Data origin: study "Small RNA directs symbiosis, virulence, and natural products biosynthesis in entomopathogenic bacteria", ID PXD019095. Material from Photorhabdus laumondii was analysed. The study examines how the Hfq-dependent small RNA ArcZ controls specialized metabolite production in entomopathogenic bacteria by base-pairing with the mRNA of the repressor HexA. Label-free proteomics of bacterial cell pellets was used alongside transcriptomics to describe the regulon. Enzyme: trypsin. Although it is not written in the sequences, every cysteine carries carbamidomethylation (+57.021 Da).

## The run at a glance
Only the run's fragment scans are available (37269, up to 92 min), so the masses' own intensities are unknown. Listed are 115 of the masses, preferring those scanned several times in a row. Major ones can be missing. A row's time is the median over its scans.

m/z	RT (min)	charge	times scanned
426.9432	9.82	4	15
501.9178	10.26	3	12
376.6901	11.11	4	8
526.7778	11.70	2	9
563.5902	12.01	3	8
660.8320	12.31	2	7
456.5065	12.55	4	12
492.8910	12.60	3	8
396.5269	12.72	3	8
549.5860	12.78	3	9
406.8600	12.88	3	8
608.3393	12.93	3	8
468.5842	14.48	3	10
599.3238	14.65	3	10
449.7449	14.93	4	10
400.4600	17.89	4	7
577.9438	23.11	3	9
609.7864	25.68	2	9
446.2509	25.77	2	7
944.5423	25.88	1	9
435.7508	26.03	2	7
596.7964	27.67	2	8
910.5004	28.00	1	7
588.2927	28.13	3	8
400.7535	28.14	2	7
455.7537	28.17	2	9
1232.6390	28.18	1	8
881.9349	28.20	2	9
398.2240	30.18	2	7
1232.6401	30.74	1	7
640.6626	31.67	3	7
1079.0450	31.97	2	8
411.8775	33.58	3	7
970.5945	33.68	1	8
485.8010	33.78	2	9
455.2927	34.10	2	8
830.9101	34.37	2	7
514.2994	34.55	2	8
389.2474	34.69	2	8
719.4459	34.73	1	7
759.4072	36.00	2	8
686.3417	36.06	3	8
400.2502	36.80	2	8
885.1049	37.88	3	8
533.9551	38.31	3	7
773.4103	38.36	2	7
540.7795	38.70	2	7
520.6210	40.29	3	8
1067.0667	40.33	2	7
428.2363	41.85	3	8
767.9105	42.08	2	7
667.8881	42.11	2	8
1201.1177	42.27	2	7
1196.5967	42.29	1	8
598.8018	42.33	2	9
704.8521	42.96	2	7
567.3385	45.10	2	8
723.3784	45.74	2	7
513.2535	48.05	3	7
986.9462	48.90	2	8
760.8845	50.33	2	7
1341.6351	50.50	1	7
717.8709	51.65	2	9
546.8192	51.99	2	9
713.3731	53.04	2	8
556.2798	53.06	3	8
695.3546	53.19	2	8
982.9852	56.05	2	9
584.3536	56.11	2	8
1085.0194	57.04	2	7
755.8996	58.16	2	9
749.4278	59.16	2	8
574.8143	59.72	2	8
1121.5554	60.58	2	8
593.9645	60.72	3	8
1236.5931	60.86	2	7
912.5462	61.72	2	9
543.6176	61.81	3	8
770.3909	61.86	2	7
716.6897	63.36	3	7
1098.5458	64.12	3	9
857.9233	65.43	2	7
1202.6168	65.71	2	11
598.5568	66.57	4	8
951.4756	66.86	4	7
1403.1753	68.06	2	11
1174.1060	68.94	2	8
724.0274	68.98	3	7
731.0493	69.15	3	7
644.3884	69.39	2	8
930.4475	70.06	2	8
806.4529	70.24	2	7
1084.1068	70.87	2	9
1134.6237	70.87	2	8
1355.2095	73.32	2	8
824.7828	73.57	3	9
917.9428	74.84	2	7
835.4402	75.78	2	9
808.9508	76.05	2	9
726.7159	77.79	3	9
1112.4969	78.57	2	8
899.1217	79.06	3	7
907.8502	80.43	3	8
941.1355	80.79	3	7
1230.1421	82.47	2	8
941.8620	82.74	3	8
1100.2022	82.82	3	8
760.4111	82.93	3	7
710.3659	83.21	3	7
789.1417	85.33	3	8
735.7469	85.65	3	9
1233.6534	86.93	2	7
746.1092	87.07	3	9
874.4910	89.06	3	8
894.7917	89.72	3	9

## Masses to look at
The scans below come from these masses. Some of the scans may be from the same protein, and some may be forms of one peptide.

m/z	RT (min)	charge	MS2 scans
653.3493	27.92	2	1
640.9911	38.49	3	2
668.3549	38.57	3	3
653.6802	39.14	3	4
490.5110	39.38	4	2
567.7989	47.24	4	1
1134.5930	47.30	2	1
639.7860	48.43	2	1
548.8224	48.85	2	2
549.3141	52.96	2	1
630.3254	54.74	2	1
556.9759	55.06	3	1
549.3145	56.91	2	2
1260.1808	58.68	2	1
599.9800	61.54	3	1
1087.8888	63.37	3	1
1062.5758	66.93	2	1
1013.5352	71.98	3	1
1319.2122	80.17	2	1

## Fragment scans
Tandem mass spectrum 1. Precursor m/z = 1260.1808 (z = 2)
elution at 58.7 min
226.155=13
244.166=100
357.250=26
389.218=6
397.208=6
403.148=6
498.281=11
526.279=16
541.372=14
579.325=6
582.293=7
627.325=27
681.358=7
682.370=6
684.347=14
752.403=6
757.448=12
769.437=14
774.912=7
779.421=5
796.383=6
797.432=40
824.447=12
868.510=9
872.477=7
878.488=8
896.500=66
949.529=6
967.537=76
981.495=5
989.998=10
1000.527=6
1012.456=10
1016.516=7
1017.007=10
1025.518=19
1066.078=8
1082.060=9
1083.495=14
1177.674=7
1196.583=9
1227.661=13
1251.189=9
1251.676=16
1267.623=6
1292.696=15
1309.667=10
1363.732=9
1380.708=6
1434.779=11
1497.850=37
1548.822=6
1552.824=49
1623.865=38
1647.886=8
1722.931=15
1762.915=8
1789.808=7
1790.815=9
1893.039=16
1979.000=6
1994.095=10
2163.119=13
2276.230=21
Best candidate: FIQHTGLVAPLDAANVDTDAIIPK, probability 0.99
Marked peaks:
244.166: y2
967.537: b9
896.500: b8
1552.824: y15
797.432: b7
1623.865: y16
627.325: b5
357.250: y3
1025.518: b20++
526.279: b4
1251.676: precursor-NH3++
1893.039: y19
1722.931: y17
1292.696: b12
769.437: a7
684.347: b6
541.372: y5
1227.661: y12
226.155: y2-H2O
2163.119: b21
757.448: y7
824.447: b16++
498.281: a4
1434.779: b14
989.998: b19++
1017.007: b20-NH3++
1994.095: y20
1363.732: b13
1082.060: b21++
868.510: a8
1066.078: y21++
1647.886: b16
878.488: b8-H2O
1762.915: b17
872.477: y8
774.912: b15++
1016.516: b20-H2O++
1177.674: b11
582.293: internal PLDAAN
1548.822: b15
949.529: b9-H2O
682.370: b13++
389.218: b3
1979.000: b19
403.148: internal DTDA
397.208: internal APLD
779.421: b7-H2O

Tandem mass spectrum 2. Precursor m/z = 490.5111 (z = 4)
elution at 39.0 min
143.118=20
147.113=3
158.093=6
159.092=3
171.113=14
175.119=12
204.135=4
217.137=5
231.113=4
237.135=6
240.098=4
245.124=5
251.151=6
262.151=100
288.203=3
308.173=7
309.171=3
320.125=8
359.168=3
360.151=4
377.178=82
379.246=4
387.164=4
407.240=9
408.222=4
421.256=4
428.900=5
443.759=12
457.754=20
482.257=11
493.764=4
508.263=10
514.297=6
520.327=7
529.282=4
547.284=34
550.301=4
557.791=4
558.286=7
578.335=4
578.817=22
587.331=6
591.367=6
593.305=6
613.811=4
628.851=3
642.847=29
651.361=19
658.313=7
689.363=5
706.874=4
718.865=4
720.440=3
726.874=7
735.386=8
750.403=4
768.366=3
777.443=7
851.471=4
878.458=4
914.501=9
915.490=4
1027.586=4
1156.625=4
Best candidate: VAVHLAWHIEQQGIDSR, probability 0.99
Marked peaks:
262.151: y2
377.178: y3
547.284: y5
642.847: b11++
578.817: b10++
457.754: b8++
143.118: a2
171.113: b2
175.119: y1
508.263: internal HLAW
407.240: b4
914.501: b8
735.386: b13++
658.313: y6-NH3
308.173: internal AVH
777.443: b7
520.327: b5
726.874: b13-NH3++
591.367: b6
514.297: b9++
251.151: internal HL
237.135: internal VH
158.093: y1-NH3
428.900: b11+++
245.124: y2-NH3
360.151: y3-NH3
421.256: internal AVHL
1027.586: b9
1156.625: b10
915.490: b8 isotope
379.246: a4
706.874: b12++
309.171: internal AVH isotope
159.092: W immonium
359.168: y3-H2O

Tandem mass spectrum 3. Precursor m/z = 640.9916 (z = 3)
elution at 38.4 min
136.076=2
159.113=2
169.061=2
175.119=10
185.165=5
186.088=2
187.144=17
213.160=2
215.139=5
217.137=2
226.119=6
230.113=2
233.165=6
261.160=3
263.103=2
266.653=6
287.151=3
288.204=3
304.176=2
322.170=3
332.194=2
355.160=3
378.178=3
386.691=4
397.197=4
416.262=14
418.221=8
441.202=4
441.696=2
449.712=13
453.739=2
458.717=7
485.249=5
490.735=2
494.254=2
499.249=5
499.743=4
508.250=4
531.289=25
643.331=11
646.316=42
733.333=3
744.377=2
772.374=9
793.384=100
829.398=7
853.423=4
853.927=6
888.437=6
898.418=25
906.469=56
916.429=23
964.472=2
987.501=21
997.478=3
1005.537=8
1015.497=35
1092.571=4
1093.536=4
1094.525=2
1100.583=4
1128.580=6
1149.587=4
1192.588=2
Best candidate: FRNPQEGSVIFN(deam)DQIR, probability 0.99
Marked peaks:
793.384: y6
906.469: y7
646.316: y5
1015.497: b9
898.418: b8-H2O
531.289: y4
916.429: b8
987.501: a9
416.262: y3
449.712: b8-H2O++
643.331: b5
175.119: y1
772.374: b6
1005.537: y8
418.221: b3
829.398: b7
458.717: b8++
1128.580: b10
888.437: a8
226.119: internal PQ
233.165: internal IF-CO
185.165: internal VI-CO
499.249: b9-H2O++
1149.587: y10
499.743: b9-NH3++
1100.583: a10
386.691: b6++
508.250: b9++
1092.571: y9
397.197: y6++
288.204: y2
287.151: b2-NH3
261.160: internal IF
355.160: internal PQE
997.478: b9-H2O
322.170: b5++
378.178: b6-NH3++
304.176: b2
744.377: a6
263.103: internal FN(deam)
213.160: internal VI
453.739: y7++

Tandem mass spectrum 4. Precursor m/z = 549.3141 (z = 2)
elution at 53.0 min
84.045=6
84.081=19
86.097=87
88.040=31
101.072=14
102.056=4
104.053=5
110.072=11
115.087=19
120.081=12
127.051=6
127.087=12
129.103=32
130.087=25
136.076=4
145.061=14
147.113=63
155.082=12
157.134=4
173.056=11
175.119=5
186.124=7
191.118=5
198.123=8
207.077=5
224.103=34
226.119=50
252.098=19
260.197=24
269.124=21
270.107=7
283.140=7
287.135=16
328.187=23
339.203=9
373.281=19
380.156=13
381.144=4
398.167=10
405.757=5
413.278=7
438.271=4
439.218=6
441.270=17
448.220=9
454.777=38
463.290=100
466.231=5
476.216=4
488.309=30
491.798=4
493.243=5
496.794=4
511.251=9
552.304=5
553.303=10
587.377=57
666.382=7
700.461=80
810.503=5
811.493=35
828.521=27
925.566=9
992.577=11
Best candidate: N(deam)GPQLVDLIK, probability 0.99
Marked peaks:
463.290: y8++
86.097: L/I immonium
700.461: y6
147.113: y1
587.377: y5
226.119: internal PQ
454.777: y8-NH3++
811.493: y7-NH3
129.103: y1-H2O
88.040: a1
488.309: y4
828.521: y7
130.087: y1-NH3
260.197: y2
328.187: internal LVD
373.281: y3
84.081: K-NH3 immonium
252.098: b3-H2O
441.270: internal LVDL
101.072: Q immonium
145.061: a2
380.156: b4-H2O
127.087: internal GP-CO
155.082: internal GP
173.056: b2
398.167: b4
553.303: internal PQLVD
925.566: y8
339.203: internal PQL
511.251: b5
198.123: internal PQ-CO
283.140: internal GPQ
666.382: internal PQLVDL
270.107: b3
84.045: Q-NH3 immonium
405.757: y7-H2O++
493.243: b5-H2O
810.503: y7-H2O
491.798: y9++
438.271: internal PQLV
381.144: b4-NH3

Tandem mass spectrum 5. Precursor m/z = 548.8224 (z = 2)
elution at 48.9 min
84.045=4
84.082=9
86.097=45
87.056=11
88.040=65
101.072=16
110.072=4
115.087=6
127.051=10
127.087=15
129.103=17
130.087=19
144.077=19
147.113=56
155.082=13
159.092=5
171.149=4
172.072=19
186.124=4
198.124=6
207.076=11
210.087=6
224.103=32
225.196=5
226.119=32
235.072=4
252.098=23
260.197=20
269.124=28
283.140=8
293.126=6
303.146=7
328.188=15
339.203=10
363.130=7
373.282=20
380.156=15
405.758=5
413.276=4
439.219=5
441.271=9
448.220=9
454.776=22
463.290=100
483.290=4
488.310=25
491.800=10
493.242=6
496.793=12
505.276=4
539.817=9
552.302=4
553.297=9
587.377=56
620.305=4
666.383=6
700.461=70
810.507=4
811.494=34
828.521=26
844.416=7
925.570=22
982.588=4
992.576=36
Compared with scan 4, this peptide measures about 0.98 Da lighter. Shared peaks include that scan's y3, y4, y5, y6, y7, y8, y8++ and y9++. Shifted by that mass: scan 4's b2 to 172.072, b3 to 269.124.
Best candidate: NGPQLVDLIK, probability 0.99
Marked peaks:
463.290: y8++
700.461: y6
88.040: D immonium
587.377: y5
147.113: y1
86.097: L/I immonium
811.494: y7-NH3
226.119: internal PQ
269.124: b3
828.521: y7
488.310: y4
252.098: b3-NH3
454.776: y8-NH3++
925.570: y8
260.197: y2
373.282: y3
172.072: b2
130.087: y1-NH3
144.077: a2
129.103: y1-H2O
101.072: Q immonium
127.087: internal GP-CO
380.156: b4-NH3
328.188: internal LVD
155.082: internal GP
87.056: a1
339.203: internal PQL
491.800: y9++
553.297: internal PQLVD
84.082: K-NH3 immonium
539.817: precursor-H2O++
441.271: internal LVDL
283.140: internal GPQ
493.242: b5-NH3
666.383: internal PQLVDL
198.124: internal PQ-CO
405.758: y7-H2O++
483.290: y9-NH3++
84.045: Q-NH3 immonium
982.588: y9
810.507: y7-H2O

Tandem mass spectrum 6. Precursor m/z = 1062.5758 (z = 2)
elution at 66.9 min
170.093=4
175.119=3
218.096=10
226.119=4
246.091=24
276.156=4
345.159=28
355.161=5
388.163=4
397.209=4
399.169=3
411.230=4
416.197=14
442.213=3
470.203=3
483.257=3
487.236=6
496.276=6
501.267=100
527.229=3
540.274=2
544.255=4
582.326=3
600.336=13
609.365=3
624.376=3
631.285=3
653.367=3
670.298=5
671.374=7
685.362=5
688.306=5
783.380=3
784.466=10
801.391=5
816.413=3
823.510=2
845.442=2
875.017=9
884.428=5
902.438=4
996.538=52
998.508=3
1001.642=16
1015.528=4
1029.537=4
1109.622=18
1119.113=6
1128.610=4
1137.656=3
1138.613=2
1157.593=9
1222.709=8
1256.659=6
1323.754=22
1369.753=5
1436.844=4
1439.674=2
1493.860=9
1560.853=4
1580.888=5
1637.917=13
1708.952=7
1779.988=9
Best candidate: NMVAAGSGITLLPDLAVPQEK, probability 0.99
Marked peaks:
501.267: y4
996.538: y9
345.159: b3
246.091: b2
1323.754: y12
1109.622: y10
416.197: b4
600.336: y5
1637.917: y16
218.096: a2
1493.860: y14
1779.988: y18
1222.709: y11
671.374: y6
1708.952: y17
487.236: b5
496.276: internal PDLAV
355.161: internal PQE
1580.888: y15
801.391: b9
670.298: b8-H2O
884.428: b10-H2O
688.306: b8
1436.844: y13
226.119: internal PQ
397.209: internal PDLA
1128.610: b12
276.156: y2
1015.528: b11
902.438: b10
544.255: b6
631.285: b7
527.229: b6-NH3
470.203: b5-NH3
783.380: b9-H2O
998.508: b11-NH3
582.326: y5-H2O
483.257: y4-H2O
399.169: b4-NH3
653.367: y6-H2O

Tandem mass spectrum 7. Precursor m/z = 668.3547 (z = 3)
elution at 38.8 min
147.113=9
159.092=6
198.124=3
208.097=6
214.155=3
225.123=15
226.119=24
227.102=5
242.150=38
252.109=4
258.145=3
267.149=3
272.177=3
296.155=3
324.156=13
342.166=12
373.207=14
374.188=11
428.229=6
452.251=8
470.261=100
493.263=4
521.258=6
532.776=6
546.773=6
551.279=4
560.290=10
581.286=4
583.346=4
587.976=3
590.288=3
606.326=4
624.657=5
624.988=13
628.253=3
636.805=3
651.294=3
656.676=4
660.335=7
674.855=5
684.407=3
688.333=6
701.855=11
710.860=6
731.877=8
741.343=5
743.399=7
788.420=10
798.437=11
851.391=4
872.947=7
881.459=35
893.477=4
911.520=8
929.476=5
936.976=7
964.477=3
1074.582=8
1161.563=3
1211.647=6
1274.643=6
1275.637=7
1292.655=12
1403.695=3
Best candidate: LQWLNHHYINTLPPEK, probability 0.99
Marked peaks:
470.261: y4
242.150: b2
881.459: y14++
225.123: b2-NH3
373.207: y3
324.156: internal PPE
701.855: b11-H2O++
798.437: y7
788.420: y13++
147.113: y1
1074.582: y9
452.251: y4-H2O
911.520: y8
731.877: y12++
660.335: b10++
872.947: y14-NH3++
936.976: y15-NH3++
1211.647: y10
710.860: b11++
546.773: b8++
159.092: W immonium
428.229: b3
674.855: y11++
227.102: internal PE
929.476: b7
606.326: y10++
583.346: y5
551.279: internal WLNH
252.109: internal NH
214.155: a2
1403.695: b11-NH3
258.145: y2-H2O
587.976: y14+++

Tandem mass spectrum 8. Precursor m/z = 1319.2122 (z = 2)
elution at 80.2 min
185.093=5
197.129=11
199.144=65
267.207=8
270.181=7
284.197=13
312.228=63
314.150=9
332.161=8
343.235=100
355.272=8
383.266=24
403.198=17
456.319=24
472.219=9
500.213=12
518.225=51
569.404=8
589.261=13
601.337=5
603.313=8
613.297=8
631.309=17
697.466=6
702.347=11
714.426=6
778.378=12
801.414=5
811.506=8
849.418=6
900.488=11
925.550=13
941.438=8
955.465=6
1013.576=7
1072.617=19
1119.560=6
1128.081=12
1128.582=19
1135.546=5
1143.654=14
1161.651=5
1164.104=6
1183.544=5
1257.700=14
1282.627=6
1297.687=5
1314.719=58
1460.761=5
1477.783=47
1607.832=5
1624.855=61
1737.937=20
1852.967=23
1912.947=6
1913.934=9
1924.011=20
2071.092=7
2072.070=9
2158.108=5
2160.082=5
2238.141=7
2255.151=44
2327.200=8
Best candidate: VVIAPSFADIFYGNAFNNQLLPVK, probability 0.99
Marked peaks:
343.235: y3
199.144: b2
312.228: b3
1624.855: y14
1314.719: y12
518.225: internal PSFAD
1477.783: y13
2255.151: y20
383.266: b4
456.319: y4
1852.967: y16
1737.937: y15
1924.011: y17
1072.617: y9
1128.582: y20++ isotope
631.309: internal PSFADI
403.198: internal APSF
1143.654: y10
1257.700: y11
284.197: internal VIA
925.550: y8
1128.081: y20++
900.488: b9
197.129: internal PV
314.150: internal PSF-H2O
332.161: internal PSF
569.404: y5
355.272: a4
811.506: y7
2238.141: y20-NH3
1013.576: b10
1119.560: y20-NH3++
714.426: b7
697.466: y6
2158.108: y19
1607.832: y14-NH3
185.093: internal PS
1460.761: y13-NH3
1297.687: y12-NH3

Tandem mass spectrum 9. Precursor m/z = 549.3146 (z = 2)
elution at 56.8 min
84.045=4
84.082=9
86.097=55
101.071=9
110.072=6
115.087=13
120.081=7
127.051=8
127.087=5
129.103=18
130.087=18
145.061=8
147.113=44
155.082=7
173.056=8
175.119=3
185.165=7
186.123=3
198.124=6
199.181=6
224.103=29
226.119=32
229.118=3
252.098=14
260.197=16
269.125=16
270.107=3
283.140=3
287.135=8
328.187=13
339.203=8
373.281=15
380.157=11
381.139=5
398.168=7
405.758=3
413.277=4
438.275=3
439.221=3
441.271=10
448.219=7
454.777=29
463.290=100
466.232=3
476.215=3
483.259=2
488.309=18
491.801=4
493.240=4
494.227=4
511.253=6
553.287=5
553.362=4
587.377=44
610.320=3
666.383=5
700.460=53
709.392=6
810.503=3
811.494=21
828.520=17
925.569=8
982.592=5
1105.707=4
Same precursor as scan 4, but 4 min later. Recurring here: that scan's y3, y4, y5, y6, y7, y8, y8++ and y9++.
Best candidate: N(deam)GPQLVDLIK, probability 0.99
Marked peaks:
463.290: y8++
86.097: L/I immonium
700.460: y6
587.377: y5
147.113: y1
226.119: internal PQ
454.777: y8-NH3++
811.494: y7-NH3
488.309: y4
129.103: y1-H2O
130.087: y1-NH3
828.520: y7
260.197: y2
373.281: y3
252.098: b3-H2O
328.187: internal LVD
380.157: b4-H2O
441.271: internal LVDL
84.082: K-NH3 immonium
101.071: Q immonium
339.203: internal PQL
145.061: a2
925.569: y8
173.056: b2
155.082: internal GP
398.168: b4
198.124: internal PQ-CO
511.253: b5
381.139: b4-NH3
666.383: internal PQLVDL
127.087: internal GP-CO
982.592: y9
491.801: y9++
494.227: b5-NH3
84.045: Q-NH3 immonium
493.240: b5-H2O
270.107: b3
229.118: internal DL
283.140: internal GPQ
405.758: y7-H2O++
438.275: internal PQLV
810.503: y7-H2O
610.320: b6
483.259: a5

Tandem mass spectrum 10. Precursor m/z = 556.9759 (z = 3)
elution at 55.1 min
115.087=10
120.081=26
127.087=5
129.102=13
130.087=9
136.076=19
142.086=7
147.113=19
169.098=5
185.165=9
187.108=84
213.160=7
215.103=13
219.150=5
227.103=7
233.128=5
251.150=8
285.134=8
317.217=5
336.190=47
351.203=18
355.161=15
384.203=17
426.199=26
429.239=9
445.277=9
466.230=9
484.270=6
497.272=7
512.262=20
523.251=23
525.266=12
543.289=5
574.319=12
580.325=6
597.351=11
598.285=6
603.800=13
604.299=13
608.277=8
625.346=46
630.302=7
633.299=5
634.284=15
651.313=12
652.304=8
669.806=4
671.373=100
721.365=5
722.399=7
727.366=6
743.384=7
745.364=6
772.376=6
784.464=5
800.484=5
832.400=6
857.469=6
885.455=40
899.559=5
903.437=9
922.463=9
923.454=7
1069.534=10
Best candidate: GGFIHIPYLPEQAVK, probability 0.99
Marked peaks:
671.373: y6
336.190: y6++
625.346: b6
885.455: b8
120.081: F immonium
426.199: internal PEQA
512.262: b5
147.113: y1
136.076: Y immonium
355.161: internal PEQ
129.102: y1-H2O
574.319: y5
525.266: internal PEQAV
597.351: a6
130.087: y1-NH3
445.277: y4
251.150: internal IH
722.399: b7
227.103: internal PE
857.469: a8
484.270: a5
784.464: y7
317.217: y3

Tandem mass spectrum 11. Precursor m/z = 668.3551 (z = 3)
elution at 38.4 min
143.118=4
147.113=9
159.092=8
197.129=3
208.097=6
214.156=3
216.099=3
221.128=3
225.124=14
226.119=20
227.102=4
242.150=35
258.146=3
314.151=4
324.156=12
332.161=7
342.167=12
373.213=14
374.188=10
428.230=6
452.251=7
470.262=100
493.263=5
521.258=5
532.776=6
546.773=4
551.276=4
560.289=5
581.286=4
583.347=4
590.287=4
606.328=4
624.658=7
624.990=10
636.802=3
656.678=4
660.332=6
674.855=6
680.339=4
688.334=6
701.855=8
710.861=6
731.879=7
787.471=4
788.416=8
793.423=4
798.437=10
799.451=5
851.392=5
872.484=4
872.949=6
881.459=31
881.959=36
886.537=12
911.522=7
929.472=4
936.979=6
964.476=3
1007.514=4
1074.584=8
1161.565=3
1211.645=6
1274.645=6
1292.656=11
Same precursor as scan 7 and at about the same time. Shared peaks include that scan's y8, y9, y10, y10++, y11++, y12++, y13++ and y14++.
Best candidate: LQWLNHHYINTLPPEK, probability 0.99
Marked peaks:
470.262: y4
881.959: y14++ isotope
242.150: b2
881.459: y14++
225.124: b2-NH3
324.156: internal PPE
798.437: y7
147.113: y1
701.855: b11-H2O++
788.416: y13++
159.092: W immonium
1074.584: y9
911.522: y8
452.251: y4-H2O
731.879: y12++
936.979: y15-NH3++
1211.645: y10
660.332: b10++
428.230: b3
710.861: b11++
872.949: y14-NH3++
674.855: y11++
799.451: y7 isotope
546.773: b8++
551.276: internal WLNH
227.102: internal PE
583.347: y5
606.328: y10++
929.472: b7
214.156: a2
258.146: y2-H2O
Further peaks fit a co-eluting peptide: ASGIDVIFDDRK (2+, m/z 668.35): b3 216.099, y5 680.339, y6 793.423, y8 1007.514

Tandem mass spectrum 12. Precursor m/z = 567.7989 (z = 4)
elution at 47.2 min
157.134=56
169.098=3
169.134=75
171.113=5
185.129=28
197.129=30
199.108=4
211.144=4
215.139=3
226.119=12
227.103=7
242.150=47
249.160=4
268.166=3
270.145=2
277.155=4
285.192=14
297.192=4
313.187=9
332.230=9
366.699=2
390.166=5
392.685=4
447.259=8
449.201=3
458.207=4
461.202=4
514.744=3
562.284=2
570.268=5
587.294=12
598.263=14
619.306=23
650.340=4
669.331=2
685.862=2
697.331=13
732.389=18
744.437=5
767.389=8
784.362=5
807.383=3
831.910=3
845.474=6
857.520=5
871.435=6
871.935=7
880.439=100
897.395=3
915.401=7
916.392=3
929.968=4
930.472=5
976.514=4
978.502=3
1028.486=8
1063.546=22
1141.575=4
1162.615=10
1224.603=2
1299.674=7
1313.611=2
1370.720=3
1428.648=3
Best candidate: ALGAPVPEYAHVSMILGDDGKK, probability 0.99
Marked peaks:
880.439: y16++
169.134: internal PV-CO
157.134: a2
242.150: b3
197.129: internal PV
185.129: b2
619.306: y6
1063.546: y10
732.389: y7
285.192: a4
598.263: internal PEYAH
697.331: internal PEYAHV
226.119: internal GAP
587.294: y16+++
1162.615: y11
332.230: y3
313.187: b4
447.259: y4
767.389: y14++
871.935: y16-H2O++ isotope
1299.674: y12
227.103: internal PE
871.435: y16-H2O++
845.474: y8
390.166: internal PEY
930.472: y17++ isotope
171.113: internal LG
461.202: internal PEYA
929.968: y17++
650.340: y12++
976.514: y9
199.108: internal PE-CO
978.502: y18++
831.910: y15++
169.098: internal AP
1370.720: y13
268.166: internal APV
562.284: y5
366.699: y7++
685.862: y13++

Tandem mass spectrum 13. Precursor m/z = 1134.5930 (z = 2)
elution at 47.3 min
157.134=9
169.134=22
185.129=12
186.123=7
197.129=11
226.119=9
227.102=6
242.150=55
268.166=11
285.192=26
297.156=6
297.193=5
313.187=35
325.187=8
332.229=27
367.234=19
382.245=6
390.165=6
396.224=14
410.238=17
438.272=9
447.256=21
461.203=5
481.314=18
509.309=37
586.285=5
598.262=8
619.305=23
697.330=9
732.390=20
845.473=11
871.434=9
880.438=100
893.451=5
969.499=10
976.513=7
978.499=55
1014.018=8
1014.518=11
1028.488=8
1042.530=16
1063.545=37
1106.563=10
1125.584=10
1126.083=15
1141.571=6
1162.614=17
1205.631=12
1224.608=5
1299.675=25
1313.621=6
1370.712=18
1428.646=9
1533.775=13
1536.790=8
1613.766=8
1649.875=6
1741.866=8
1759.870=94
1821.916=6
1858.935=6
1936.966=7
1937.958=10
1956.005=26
Same neutral mass as scan 12, at another charge and at about the same time. The peaks in common include that scan's y8, y9, y10, y11, y12, y13, y16++ and y18++.
Best candidate: ALGAPVPEYAHVSMILGDDGKK, probability 0.99
Marked peaks:
880.438: y16++
1759.870: y16
978.499: y18++
242.150: b3
1063.545: y10
509.309: b6
313.187: b4
332.229: y3
285.192: a4
1956.005: y18
1299.675: y12
619.305: y6
169.134: internal PV-CO
447.256: y4
732.390: y7
481.314: a6
1370.712: y13
410.238: b5
1162.614: y11
1042.530: y20++
1126.083: precursor-NH3++
1533.775: y14
185.129: b2
1205.631: b12
197.129: internal PV
268.166: internal APV
845.473: y8
1014.518: y19++ isotope
1125.584: precursor-H2O++
969.499: b10
1106.563: b11
697.330: internal PEYAHV
157.134: a2
871.434: y16-H2O++
226.119: internal GAP
1741.866: y16-H2O
1536.790: b15
598.262: internal PEYAH
325.187: internal GAPV
1014.018: y19++
186.123: internal GK
976.513: y9
1649.875: b16
227.102: internal PE
390.165: internal PEY
382.245: a5
1858.935: y17
1821.916: b18
461.203: internal PEYA
586.285: internal PVPEY

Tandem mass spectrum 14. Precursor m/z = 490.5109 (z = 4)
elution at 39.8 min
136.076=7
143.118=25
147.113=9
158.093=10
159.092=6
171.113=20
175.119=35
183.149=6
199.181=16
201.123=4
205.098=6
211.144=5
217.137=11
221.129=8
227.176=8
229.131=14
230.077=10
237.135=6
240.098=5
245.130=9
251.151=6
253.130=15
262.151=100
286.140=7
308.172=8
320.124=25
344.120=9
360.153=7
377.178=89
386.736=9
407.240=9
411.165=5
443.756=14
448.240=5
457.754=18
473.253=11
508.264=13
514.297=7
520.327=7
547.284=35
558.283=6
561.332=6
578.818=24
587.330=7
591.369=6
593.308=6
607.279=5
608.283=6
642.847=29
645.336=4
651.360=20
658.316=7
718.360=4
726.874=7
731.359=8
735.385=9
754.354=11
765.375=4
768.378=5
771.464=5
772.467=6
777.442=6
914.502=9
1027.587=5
Same precursor as scan 2. The peaks in common include scan 2's b9++, b10++, b11++, b13++, y1, y2, y3 and y5.
Best candidate: VAVHLAWHIEQQGIDSR, probability 0.99
Marked peaks:
262.151: y2
377.178: y3
547.284: y5
175.119: y1
642.847: b11++
143.118: a2
578.818: b10++
171.113: b2
457.754: b8++
508.264: internal HLAW
158.093: y1-NH3
735.385: b13++
407.240: b4
914.502: b8
308.172: internal AVH
726.874: b13-NH3++
286.140: internal GID
658.316: y6-NH3
360.153: y3-NH3
514.297: b9++
520.327: b5
251.151: internal HL
237.135: internal VH
777.442: b7
159.092: W immonium
768.378: y13-NH3++
1027.587: b9
Further peaks fit a co-eluting peptide: SHDALTAPLLSVDK (3+, m/z 489.60): y1 147.113, b4 411.165, y4 448.240, y5 561.332, y7 771.464

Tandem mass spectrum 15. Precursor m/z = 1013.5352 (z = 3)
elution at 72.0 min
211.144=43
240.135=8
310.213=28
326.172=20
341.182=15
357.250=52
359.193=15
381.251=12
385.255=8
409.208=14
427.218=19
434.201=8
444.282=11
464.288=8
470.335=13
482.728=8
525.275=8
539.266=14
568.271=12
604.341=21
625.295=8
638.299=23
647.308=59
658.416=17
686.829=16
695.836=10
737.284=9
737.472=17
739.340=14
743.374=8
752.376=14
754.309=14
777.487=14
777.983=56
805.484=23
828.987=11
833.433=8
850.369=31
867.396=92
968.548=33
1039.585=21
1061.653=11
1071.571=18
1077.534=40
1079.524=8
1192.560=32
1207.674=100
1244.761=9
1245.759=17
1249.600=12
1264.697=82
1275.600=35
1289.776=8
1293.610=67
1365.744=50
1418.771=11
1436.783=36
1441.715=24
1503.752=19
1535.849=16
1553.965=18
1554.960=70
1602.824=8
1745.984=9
Best candidate: IPDNQGNQPIDTPIVATGPAAYFSTLPIK, probability 0.90; PIDNQGNQPIDTPIVATGPAAYFSTLPIK, probability 0.10
Two adjacent residues could be the other way round.
Marked peaks, taking the likeliest candidate:
1207.674: y11
867.396: b8
1264.697: y12
1293.610: b12
357.250: y3
1365.744: y13
211.144: b2
1077.534: b10
1436.783: y14
1275.600: b12-H2O
968.548: y8
1192.560: b11
850.369: b8-NH3
310.213: internal PIV
805.484: y7
1039.585: y9
604.341: y11++
326.172: b3
1503.752: b14
427.218: internal PIDT
658.416: y6
1535.849: y15
739.340: b7
470.335: y4
381.251: internal PIVA
568.271: b5
1418.771: y14-H2O
1745.984: y17
625.295: b6
240.135: internal PAA
1602.824: b15

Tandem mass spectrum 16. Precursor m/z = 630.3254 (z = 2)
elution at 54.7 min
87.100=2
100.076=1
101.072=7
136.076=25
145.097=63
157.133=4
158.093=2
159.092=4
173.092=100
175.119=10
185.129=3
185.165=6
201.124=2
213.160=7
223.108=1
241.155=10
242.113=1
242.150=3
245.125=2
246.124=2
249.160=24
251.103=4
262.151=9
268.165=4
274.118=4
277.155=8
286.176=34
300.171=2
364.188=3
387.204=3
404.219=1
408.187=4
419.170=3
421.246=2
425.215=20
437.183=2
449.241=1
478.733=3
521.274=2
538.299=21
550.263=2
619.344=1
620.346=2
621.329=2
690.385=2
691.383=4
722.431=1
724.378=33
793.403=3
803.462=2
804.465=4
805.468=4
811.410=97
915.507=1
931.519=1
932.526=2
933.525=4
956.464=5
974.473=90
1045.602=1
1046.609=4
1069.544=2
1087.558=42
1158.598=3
Best candidate: TALYSWLYSR, probability 0.99
Marked peaks:
173.092: b2
811.410: y6
974.473: y7
145.097: a2
1087.558: y8
286.176: b3
724.378: y5
136.076: Y immonium
249.160: internal LY-CO
538.299: y4
425.215: y3
175.119: y1
262.151: y2
277.155: internal LY
956.464: y7-H2O
408.187: y3-NH3
159.092: W immonium
268.165: b3-H2O
274.118: internal SW
157.133: internal AL-CO
251.103: internal YS
1158.598: y9
387.204: internal SWL
364.188: internal LYS
185.129: internal AL
478.733: y7-H2O++
419.170: internal YSW-H2O
793.403: y6-H2O
245.125: y2-NH3
550.263: internal LYSW
421.246: a4
246.124: internal SW-CO
521.274: y4-NH3
300.171: internal WL
158.093: y1-NH3
1069.544: y8-H2O
437.183: internal YSW
223.108: internal YS-CO
449.241: b4
Further peaks fit a co-eluting peptide: VLLQLALTETR (2+, m/z 628.88): b2 213.160, y5 619.344, y6 690.385, y7 803.462, y8 931.519

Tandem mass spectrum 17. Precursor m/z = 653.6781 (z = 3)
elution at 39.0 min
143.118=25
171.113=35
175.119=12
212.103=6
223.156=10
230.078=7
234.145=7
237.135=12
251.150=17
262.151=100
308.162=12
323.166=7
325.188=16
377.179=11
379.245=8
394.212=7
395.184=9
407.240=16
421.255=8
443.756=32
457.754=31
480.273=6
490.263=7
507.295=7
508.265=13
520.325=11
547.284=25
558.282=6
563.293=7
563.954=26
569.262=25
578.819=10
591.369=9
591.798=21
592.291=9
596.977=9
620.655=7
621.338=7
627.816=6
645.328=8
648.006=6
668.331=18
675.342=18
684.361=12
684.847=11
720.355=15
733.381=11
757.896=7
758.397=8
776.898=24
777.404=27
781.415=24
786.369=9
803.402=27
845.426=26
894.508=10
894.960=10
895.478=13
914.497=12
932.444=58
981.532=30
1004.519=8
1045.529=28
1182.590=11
The same neutral mass as scan 14, at another charge. Recurring here: scan 14's b5, b8, b8++, b10++, y1, y2, y3 and y5.
Best candidate: VAVHLAWHIEQQGIDSR, probability 0.99
Marked peaks:
262.151: y2
932.444: y8
171.113: b2
457.754: b8++
1045.529: y9
803.402: y7
777.404: y13++ isotope
563.954: y14+++
845.426: y14++
143.118: a2
547.284: y5
776.898: y13++
591.798: y10++
675.342: y6
251.150: internal HL
407.240: b4
720.355: y12++
508.265: internal HLAW
175.119: y1
237.135: internal VH
914.497: b8
1182.590: y10
377.179: y3
520.325: b5
223.156: internal HL-CO
894.960: y15++
578.819: b10++
596.977: y15+++
592.291: y10++ isotope
395.184: internal AWH
786.369: y7-NH3
379.245: a4
421.255: internal AVHL
620.655: y16+++
490.263: y4
648.006: precursor-NH3+++

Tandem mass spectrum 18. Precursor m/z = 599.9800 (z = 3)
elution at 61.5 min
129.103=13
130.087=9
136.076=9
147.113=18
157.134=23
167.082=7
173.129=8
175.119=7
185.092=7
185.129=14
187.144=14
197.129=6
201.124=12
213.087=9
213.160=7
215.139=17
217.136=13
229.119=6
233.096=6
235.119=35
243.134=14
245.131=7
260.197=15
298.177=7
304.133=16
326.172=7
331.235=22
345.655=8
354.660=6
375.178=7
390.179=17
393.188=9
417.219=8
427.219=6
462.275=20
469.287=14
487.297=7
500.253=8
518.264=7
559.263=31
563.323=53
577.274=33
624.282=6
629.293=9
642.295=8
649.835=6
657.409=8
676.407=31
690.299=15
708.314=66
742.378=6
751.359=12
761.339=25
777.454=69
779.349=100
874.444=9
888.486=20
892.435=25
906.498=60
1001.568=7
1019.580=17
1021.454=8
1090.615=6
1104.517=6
Best candidate: HPGTPSMALETITMALK, probability 0.99
Marked peaks:
779.349: b8
777.454: y7
708.314: b7
906.498: y8
563.323: y5
235.119: b2
577.274: b6
559.263: b6-H2O
676.407: y6
892.435: b9
761.339: b8-H2O
157.134: internal AL-CO
331.235: y3
462.275: y4
888.486: y8-H2O
147.113: y1
215.139: internal TI
390.179: b8++
1019.580: y9
304.133: internal TMA
690.299: b7-H2O
260.197: y2
243.134: internal LE
187.144: internal TI-CO
185.129: internal AL
129.103: y1-H2O
751.359: a8
393.188: b4
629.293: internal PSMALE
130.087: y1-NH3
417.219: internal ITMA
345.655: b7-H2O++
500.253: internal PSMAL
167.082: internal PS-H2O
185.092: internal PS
1001.568: y9-H2O
375.178: b4-H2O
197.129: internal TI-H2O
354.660: b7++
233.096: internal TM
1104.517: b11-H2O
1090.615: y10

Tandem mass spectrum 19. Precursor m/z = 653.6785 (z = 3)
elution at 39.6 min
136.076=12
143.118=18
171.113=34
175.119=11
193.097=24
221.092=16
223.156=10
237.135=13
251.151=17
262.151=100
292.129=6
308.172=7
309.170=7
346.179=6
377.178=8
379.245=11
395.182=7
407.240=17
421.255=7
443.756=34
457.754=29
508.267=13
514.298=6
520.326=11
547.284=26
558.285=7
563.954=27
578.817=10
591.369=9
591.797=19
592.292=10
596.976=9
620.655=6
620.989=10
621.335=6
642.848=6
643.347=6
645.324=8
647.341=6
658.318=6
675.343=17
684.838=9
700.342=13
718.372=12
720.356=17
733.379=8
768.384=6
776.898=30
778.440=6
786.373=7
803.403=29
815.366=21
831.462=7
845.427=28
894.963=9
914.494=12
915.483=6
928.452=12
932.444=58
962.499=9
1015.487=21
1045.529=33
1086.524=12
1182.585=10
Same neutral mass as scan 14, at another charge and at about the same time. Recurring here: that scan's b8++, b9++, b10++, b11++, y1, y2, y3 and y5.
Best candidate: VAVHLAWHIEQQGIDSR, probability 0.99
Marked peaks:
262.151: y2
932.444: y8
171.113: b2
1045.529: y9
776.898: y13++
803.403: y7
457.754: b8++
845.427: y14++
563.954: y14+++
547.284: y5
591.797: y10++
143.118: a2
720.356: y12++
675.343: y6
407.240: b4
251.151: internal HL
237.135: internal VH
508.267: internal HLAW
914.494: b8
520.326: b5
175.119: y1
379.245: a4
592.292: y10++ isotope
223.156: internal HL-CO
1182.585: y10
620.989: y16+++ isotope
578.817: b10++
684.838: y11++
894.963: y15++
596.976: y15+++
377.178: y3
786.373: y7-NH3
421.255: internal AVHL
395.182: internal AWH
308.172: internal AVH
620.655: y16+++
768.384: y13-NH3++
642.848: b11++
643.347: b11++ isotope
658.318: y6-NH3
915.483: b8 isotope
514.298: b9++

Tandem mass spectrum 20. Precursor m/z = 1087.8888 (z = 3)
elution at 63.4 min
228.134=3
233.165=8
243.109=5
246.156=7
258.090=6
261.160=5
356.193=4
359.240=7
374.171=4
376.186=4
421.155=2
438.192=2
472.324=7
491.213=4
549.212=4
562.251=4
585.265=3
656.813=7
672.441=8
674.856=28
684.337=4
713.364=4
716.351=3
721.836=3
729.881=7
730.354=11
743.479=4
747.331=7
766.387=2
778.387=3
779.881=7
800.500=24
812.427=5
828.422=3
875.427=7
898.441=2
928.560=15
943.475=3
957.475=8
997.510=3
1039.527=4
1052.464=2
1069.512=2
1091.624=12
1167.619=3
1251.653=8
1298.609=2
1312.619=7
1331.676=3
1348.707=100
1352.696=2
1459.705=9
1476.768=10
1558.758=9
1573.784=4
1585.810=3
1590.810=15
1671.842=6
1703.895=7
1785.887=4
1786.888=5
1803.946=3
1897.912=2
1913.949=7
Best candidate: FLDDAGQKPNPEFVLNQPCYQGASILLAR, probability 0.99
Marked peaks:
1348.707: y12
674.856: y12++
800.500: y8
1590.810: y14
928.560: y9
1091.624: y10
730.354: b13++
1476.768: y13
1558.758: b14
1251.653: y11
233.165: a2
957.475: b17++
672.441: y6
1913.949: b17
246.156: y2
472.324: y4
875.427: b8
747.331: b7
729.881: y13-H2O++
656.813: b12++
359.240: y3
779.881: b14++
1703.895: y15
1312.619: b12
258.090: internal PC
1671.842: b15
1786.888: b16 isotope
243.109: internal NQ
261.160: b2
562.251: b5
1785.887: b16
1573.784: y14-NH3
684.337: internal PNPEFV
549.212: internal QPCY
374.171: internal PEF
356.193: internal LNQ
376.186: b3
491.213: b4
743.479: y7
228.134: internal LN
1331.676: y12-NH3
721.836: b13-NH3++
585.265: internal PNPEF
438.192: internal PNPE
421.155: internal PCY

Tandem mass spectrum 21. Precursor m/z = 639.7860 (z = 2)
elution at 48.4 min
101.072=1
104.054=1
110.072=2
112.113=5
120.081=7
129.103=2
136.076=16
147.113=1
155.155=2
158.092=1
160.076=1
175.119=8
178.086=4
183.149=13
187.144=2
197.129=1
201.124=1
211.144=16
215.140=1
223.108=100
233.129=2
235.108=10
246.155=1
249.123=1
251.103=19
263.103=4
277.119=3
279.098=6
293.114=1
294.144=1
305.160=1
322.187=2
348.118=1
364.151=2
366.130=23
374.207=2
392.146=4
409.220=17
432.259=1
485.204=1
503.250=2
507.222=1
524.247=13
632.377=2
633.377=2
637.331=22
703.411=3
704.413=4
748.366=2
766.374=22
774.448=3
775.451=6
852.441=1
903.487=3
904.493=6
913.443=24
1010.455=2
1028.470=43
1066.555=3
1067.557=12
Best candidate: SYDFEIDSFR, probability 0.99
Marked peaks:
223.108: a2
1028.470: y8
913.443: y7
366.130: b3
637.331: y5
766.374: y6
251.103: b2
409.220: y3
136.076: Y immonium
524.247: y4
235.108: internal SF
175.119: y1
120.081: F immonium
279.098: internal YD
263.103: internal DF
392.146: internal DFE
277.119: internal FE
1010.455: y8-H2O
748.366: y6-H2O
322.187: y2
249.123: internal FE-CO
348.118: b3-H2O
158.092: y1-NH3
507.222: y4-NH3
305.160: y2-NH3

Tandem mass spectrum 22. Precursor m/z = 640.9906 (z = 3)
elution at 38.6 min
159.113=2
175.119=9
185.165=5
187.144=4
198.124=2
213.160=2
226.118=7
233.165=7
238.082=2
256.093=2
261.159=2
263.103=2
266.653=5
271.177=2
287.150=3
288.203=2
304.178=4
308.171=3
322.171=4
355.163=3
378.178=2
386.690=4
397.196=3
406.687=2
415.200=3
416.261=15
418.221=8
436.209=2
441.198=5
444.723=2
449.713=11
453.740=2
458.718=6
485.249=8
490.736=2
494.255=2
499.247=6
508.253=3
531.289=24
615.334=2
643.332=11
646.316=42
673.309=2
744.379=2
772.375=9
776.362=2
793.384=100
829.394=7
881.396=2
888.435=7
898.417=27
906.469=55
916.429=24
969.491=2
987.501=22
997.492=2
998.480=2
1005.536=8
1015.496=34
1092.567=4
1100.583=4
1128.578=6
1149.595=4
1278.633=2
Same precursor as scan 3 and at about the same time. The peaks in common include scan 3's y5, y6, y6++, y7, y7++, y8, y9 and y10.
Best candidate: FRNPQEGSVIFN(deam)DQIR, probability 0.99
Marked peaks:
793.384: y6
906.469: y7
646.316: y5
1015.496: b9
898.417: b8-H2O
916.429: b8
531.289: y4
987.501: a9
416.261: y3
643.332: b5
449.713: b8-H2O++
175.119: y1
772.375: b6
1005.536: y8
418.221: b3
888.435: a8
829.394: b7
233.165: internal IF-CO
226.118: internal PQ
1128.578: b10
499.247: b9-H2O++
458.718: b8++
185.165: internal VI-CO
386.690: b6++
1149.595: y10
1100.583: a10
304.178: b2
1092.567: y9
322.171: b5++
415.200: b7++
397.196: y6++
508.253: b9++
287.150: b2-NH3
355.163: internal PQE
406.687: b7-NH3++
776.362: y6-NH3
288.203: y2
261.159: internal IF
378.178: b6-NH3++
998.480: b9-NH3
213.160: internal VI
1278.633: y11
997.492: b9-H2O
263.103: internal FN(deam)
744.379: a6
453.740: y7++
615.334: a5
198.124: internal PQ-CO
271.177: y2-NH3

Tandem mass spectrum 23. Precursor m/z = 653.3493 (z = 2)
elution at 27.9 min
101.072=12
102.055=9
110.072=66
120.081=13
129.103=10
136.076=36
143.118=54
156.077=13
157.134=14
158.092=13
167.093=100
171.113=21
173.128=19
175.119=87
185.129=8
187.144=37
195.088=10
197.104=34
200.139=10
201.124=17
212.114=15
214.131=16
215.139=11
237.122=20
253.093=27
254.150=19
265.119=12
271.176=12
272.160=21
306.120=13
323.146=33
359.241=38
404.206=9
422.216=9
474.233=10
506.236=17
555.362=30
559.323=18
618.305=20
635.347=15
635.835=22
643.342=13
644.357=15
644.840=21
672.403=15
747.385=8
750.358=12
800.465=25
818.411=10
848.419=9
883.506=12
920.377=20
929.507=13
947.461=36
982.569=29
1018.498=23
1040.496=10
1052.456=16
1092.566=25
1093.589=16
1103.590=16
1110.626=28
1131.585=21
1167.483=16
Best candidate: GRYEQLAEAIR, probability 0.99
Marked peaks:
175.119: y1
359.241: y3
136.076: Y immonium
947.461: b8
197.104: b2-NH3
800.465: y7
1092.566: y9
1018.498: b9
1131.585: b10
644.840: precursor-NH3++
559.323: y5
506.236: b4
214.131: b2
1103.590: a10
672.403: y6
929.507: y8
158.092: y1-NH3
101.072: Q immonium
271.176: y2-NH3
474.233: b8++
818.411: b7
102.055: E immonium
747.385: b6

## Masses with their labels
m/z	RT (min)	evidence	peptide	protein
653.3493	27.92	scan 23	GRYEQLAEAIR	oxyR
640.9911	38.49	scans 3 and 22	FRNPQEGSVIFN(deam)DQIR	gltX
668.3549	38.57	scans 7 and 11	LQWLNHHYINTLPPEK	gltX
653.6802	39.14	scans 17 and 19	VAVHLAWHIEQQGIDSR	gltX
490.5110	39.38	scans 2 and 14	VAVHLAWHIEQQGIDSR	gltX
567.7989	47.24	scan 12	ALGAPVPEYAHVSMILGDDGKK	gltX
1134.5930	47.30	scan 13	ALGAPVPEYAHVSMILGDDGKK	gltX
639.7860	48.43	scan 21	SYDFEIDSFR	leuD
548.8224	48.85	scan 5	NGPQLVDLIK	gltX
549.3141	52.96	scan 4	N(deam)GPQLVDLIK	gltX
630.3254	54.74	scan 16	TALYSWLYSR	gltX
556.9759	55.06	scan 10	GGFIHIPYLPEQAVK	pcp1
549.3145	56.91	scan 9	N(deam)GPQLVDLIK	gltX
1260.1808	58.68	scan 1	FIQHTGLVAPLDAANVDTDAIIPK	leuD
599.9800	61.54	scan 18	HPGTPSMALETITMALK	pcp1
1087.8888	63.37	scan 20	FLDDAGQKPNPEFVLNQPCYQGASILLAR	leuD
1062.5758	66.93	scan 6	NMVAAGSGITLLPDLAVPQEK	oxyR
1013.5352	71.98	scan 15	IPDNQGNQPIDTPIVATGPAAYFSTLPIK	pcp1
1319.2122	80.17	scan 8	VVIAPSFADIFYGNAFNNQLLPVK	leuD

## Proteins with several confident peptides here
- Scans 1, 8, 20 and 21: 4 peptides of 3-isopropylmalate dehydratase small subunit (leuD, Q7N126). These scans cover residues 5-28, 49-77, 100-123 and 159-168 of its 201 residues.
- Scans 2, 3, 4, 5, 7, 9, 11, 12, 13, 14, 16, 17, 19 and 22: 6 peptides of Glutamate--tRNA ligase (gltX, Q7N6Y2). These scans cover residues 23-32, 143-158, 217-238 and 304-346 of its 472 residues.
- Scans 6 and 23: 2 peptides of DNA-binding transcriptional regulator OxyR (oxyR, A0A6L9JL00). These scans cover residues 229-249 and 280-290 of its 301 residues.
- Scans 10, 15 and 18: 3 peptides of Pyrrolidone-carboxylate peptidase 1 (pcp1, Q7MAZ1). These scans cover residues 91-119 and 168-199 of its 220 residues.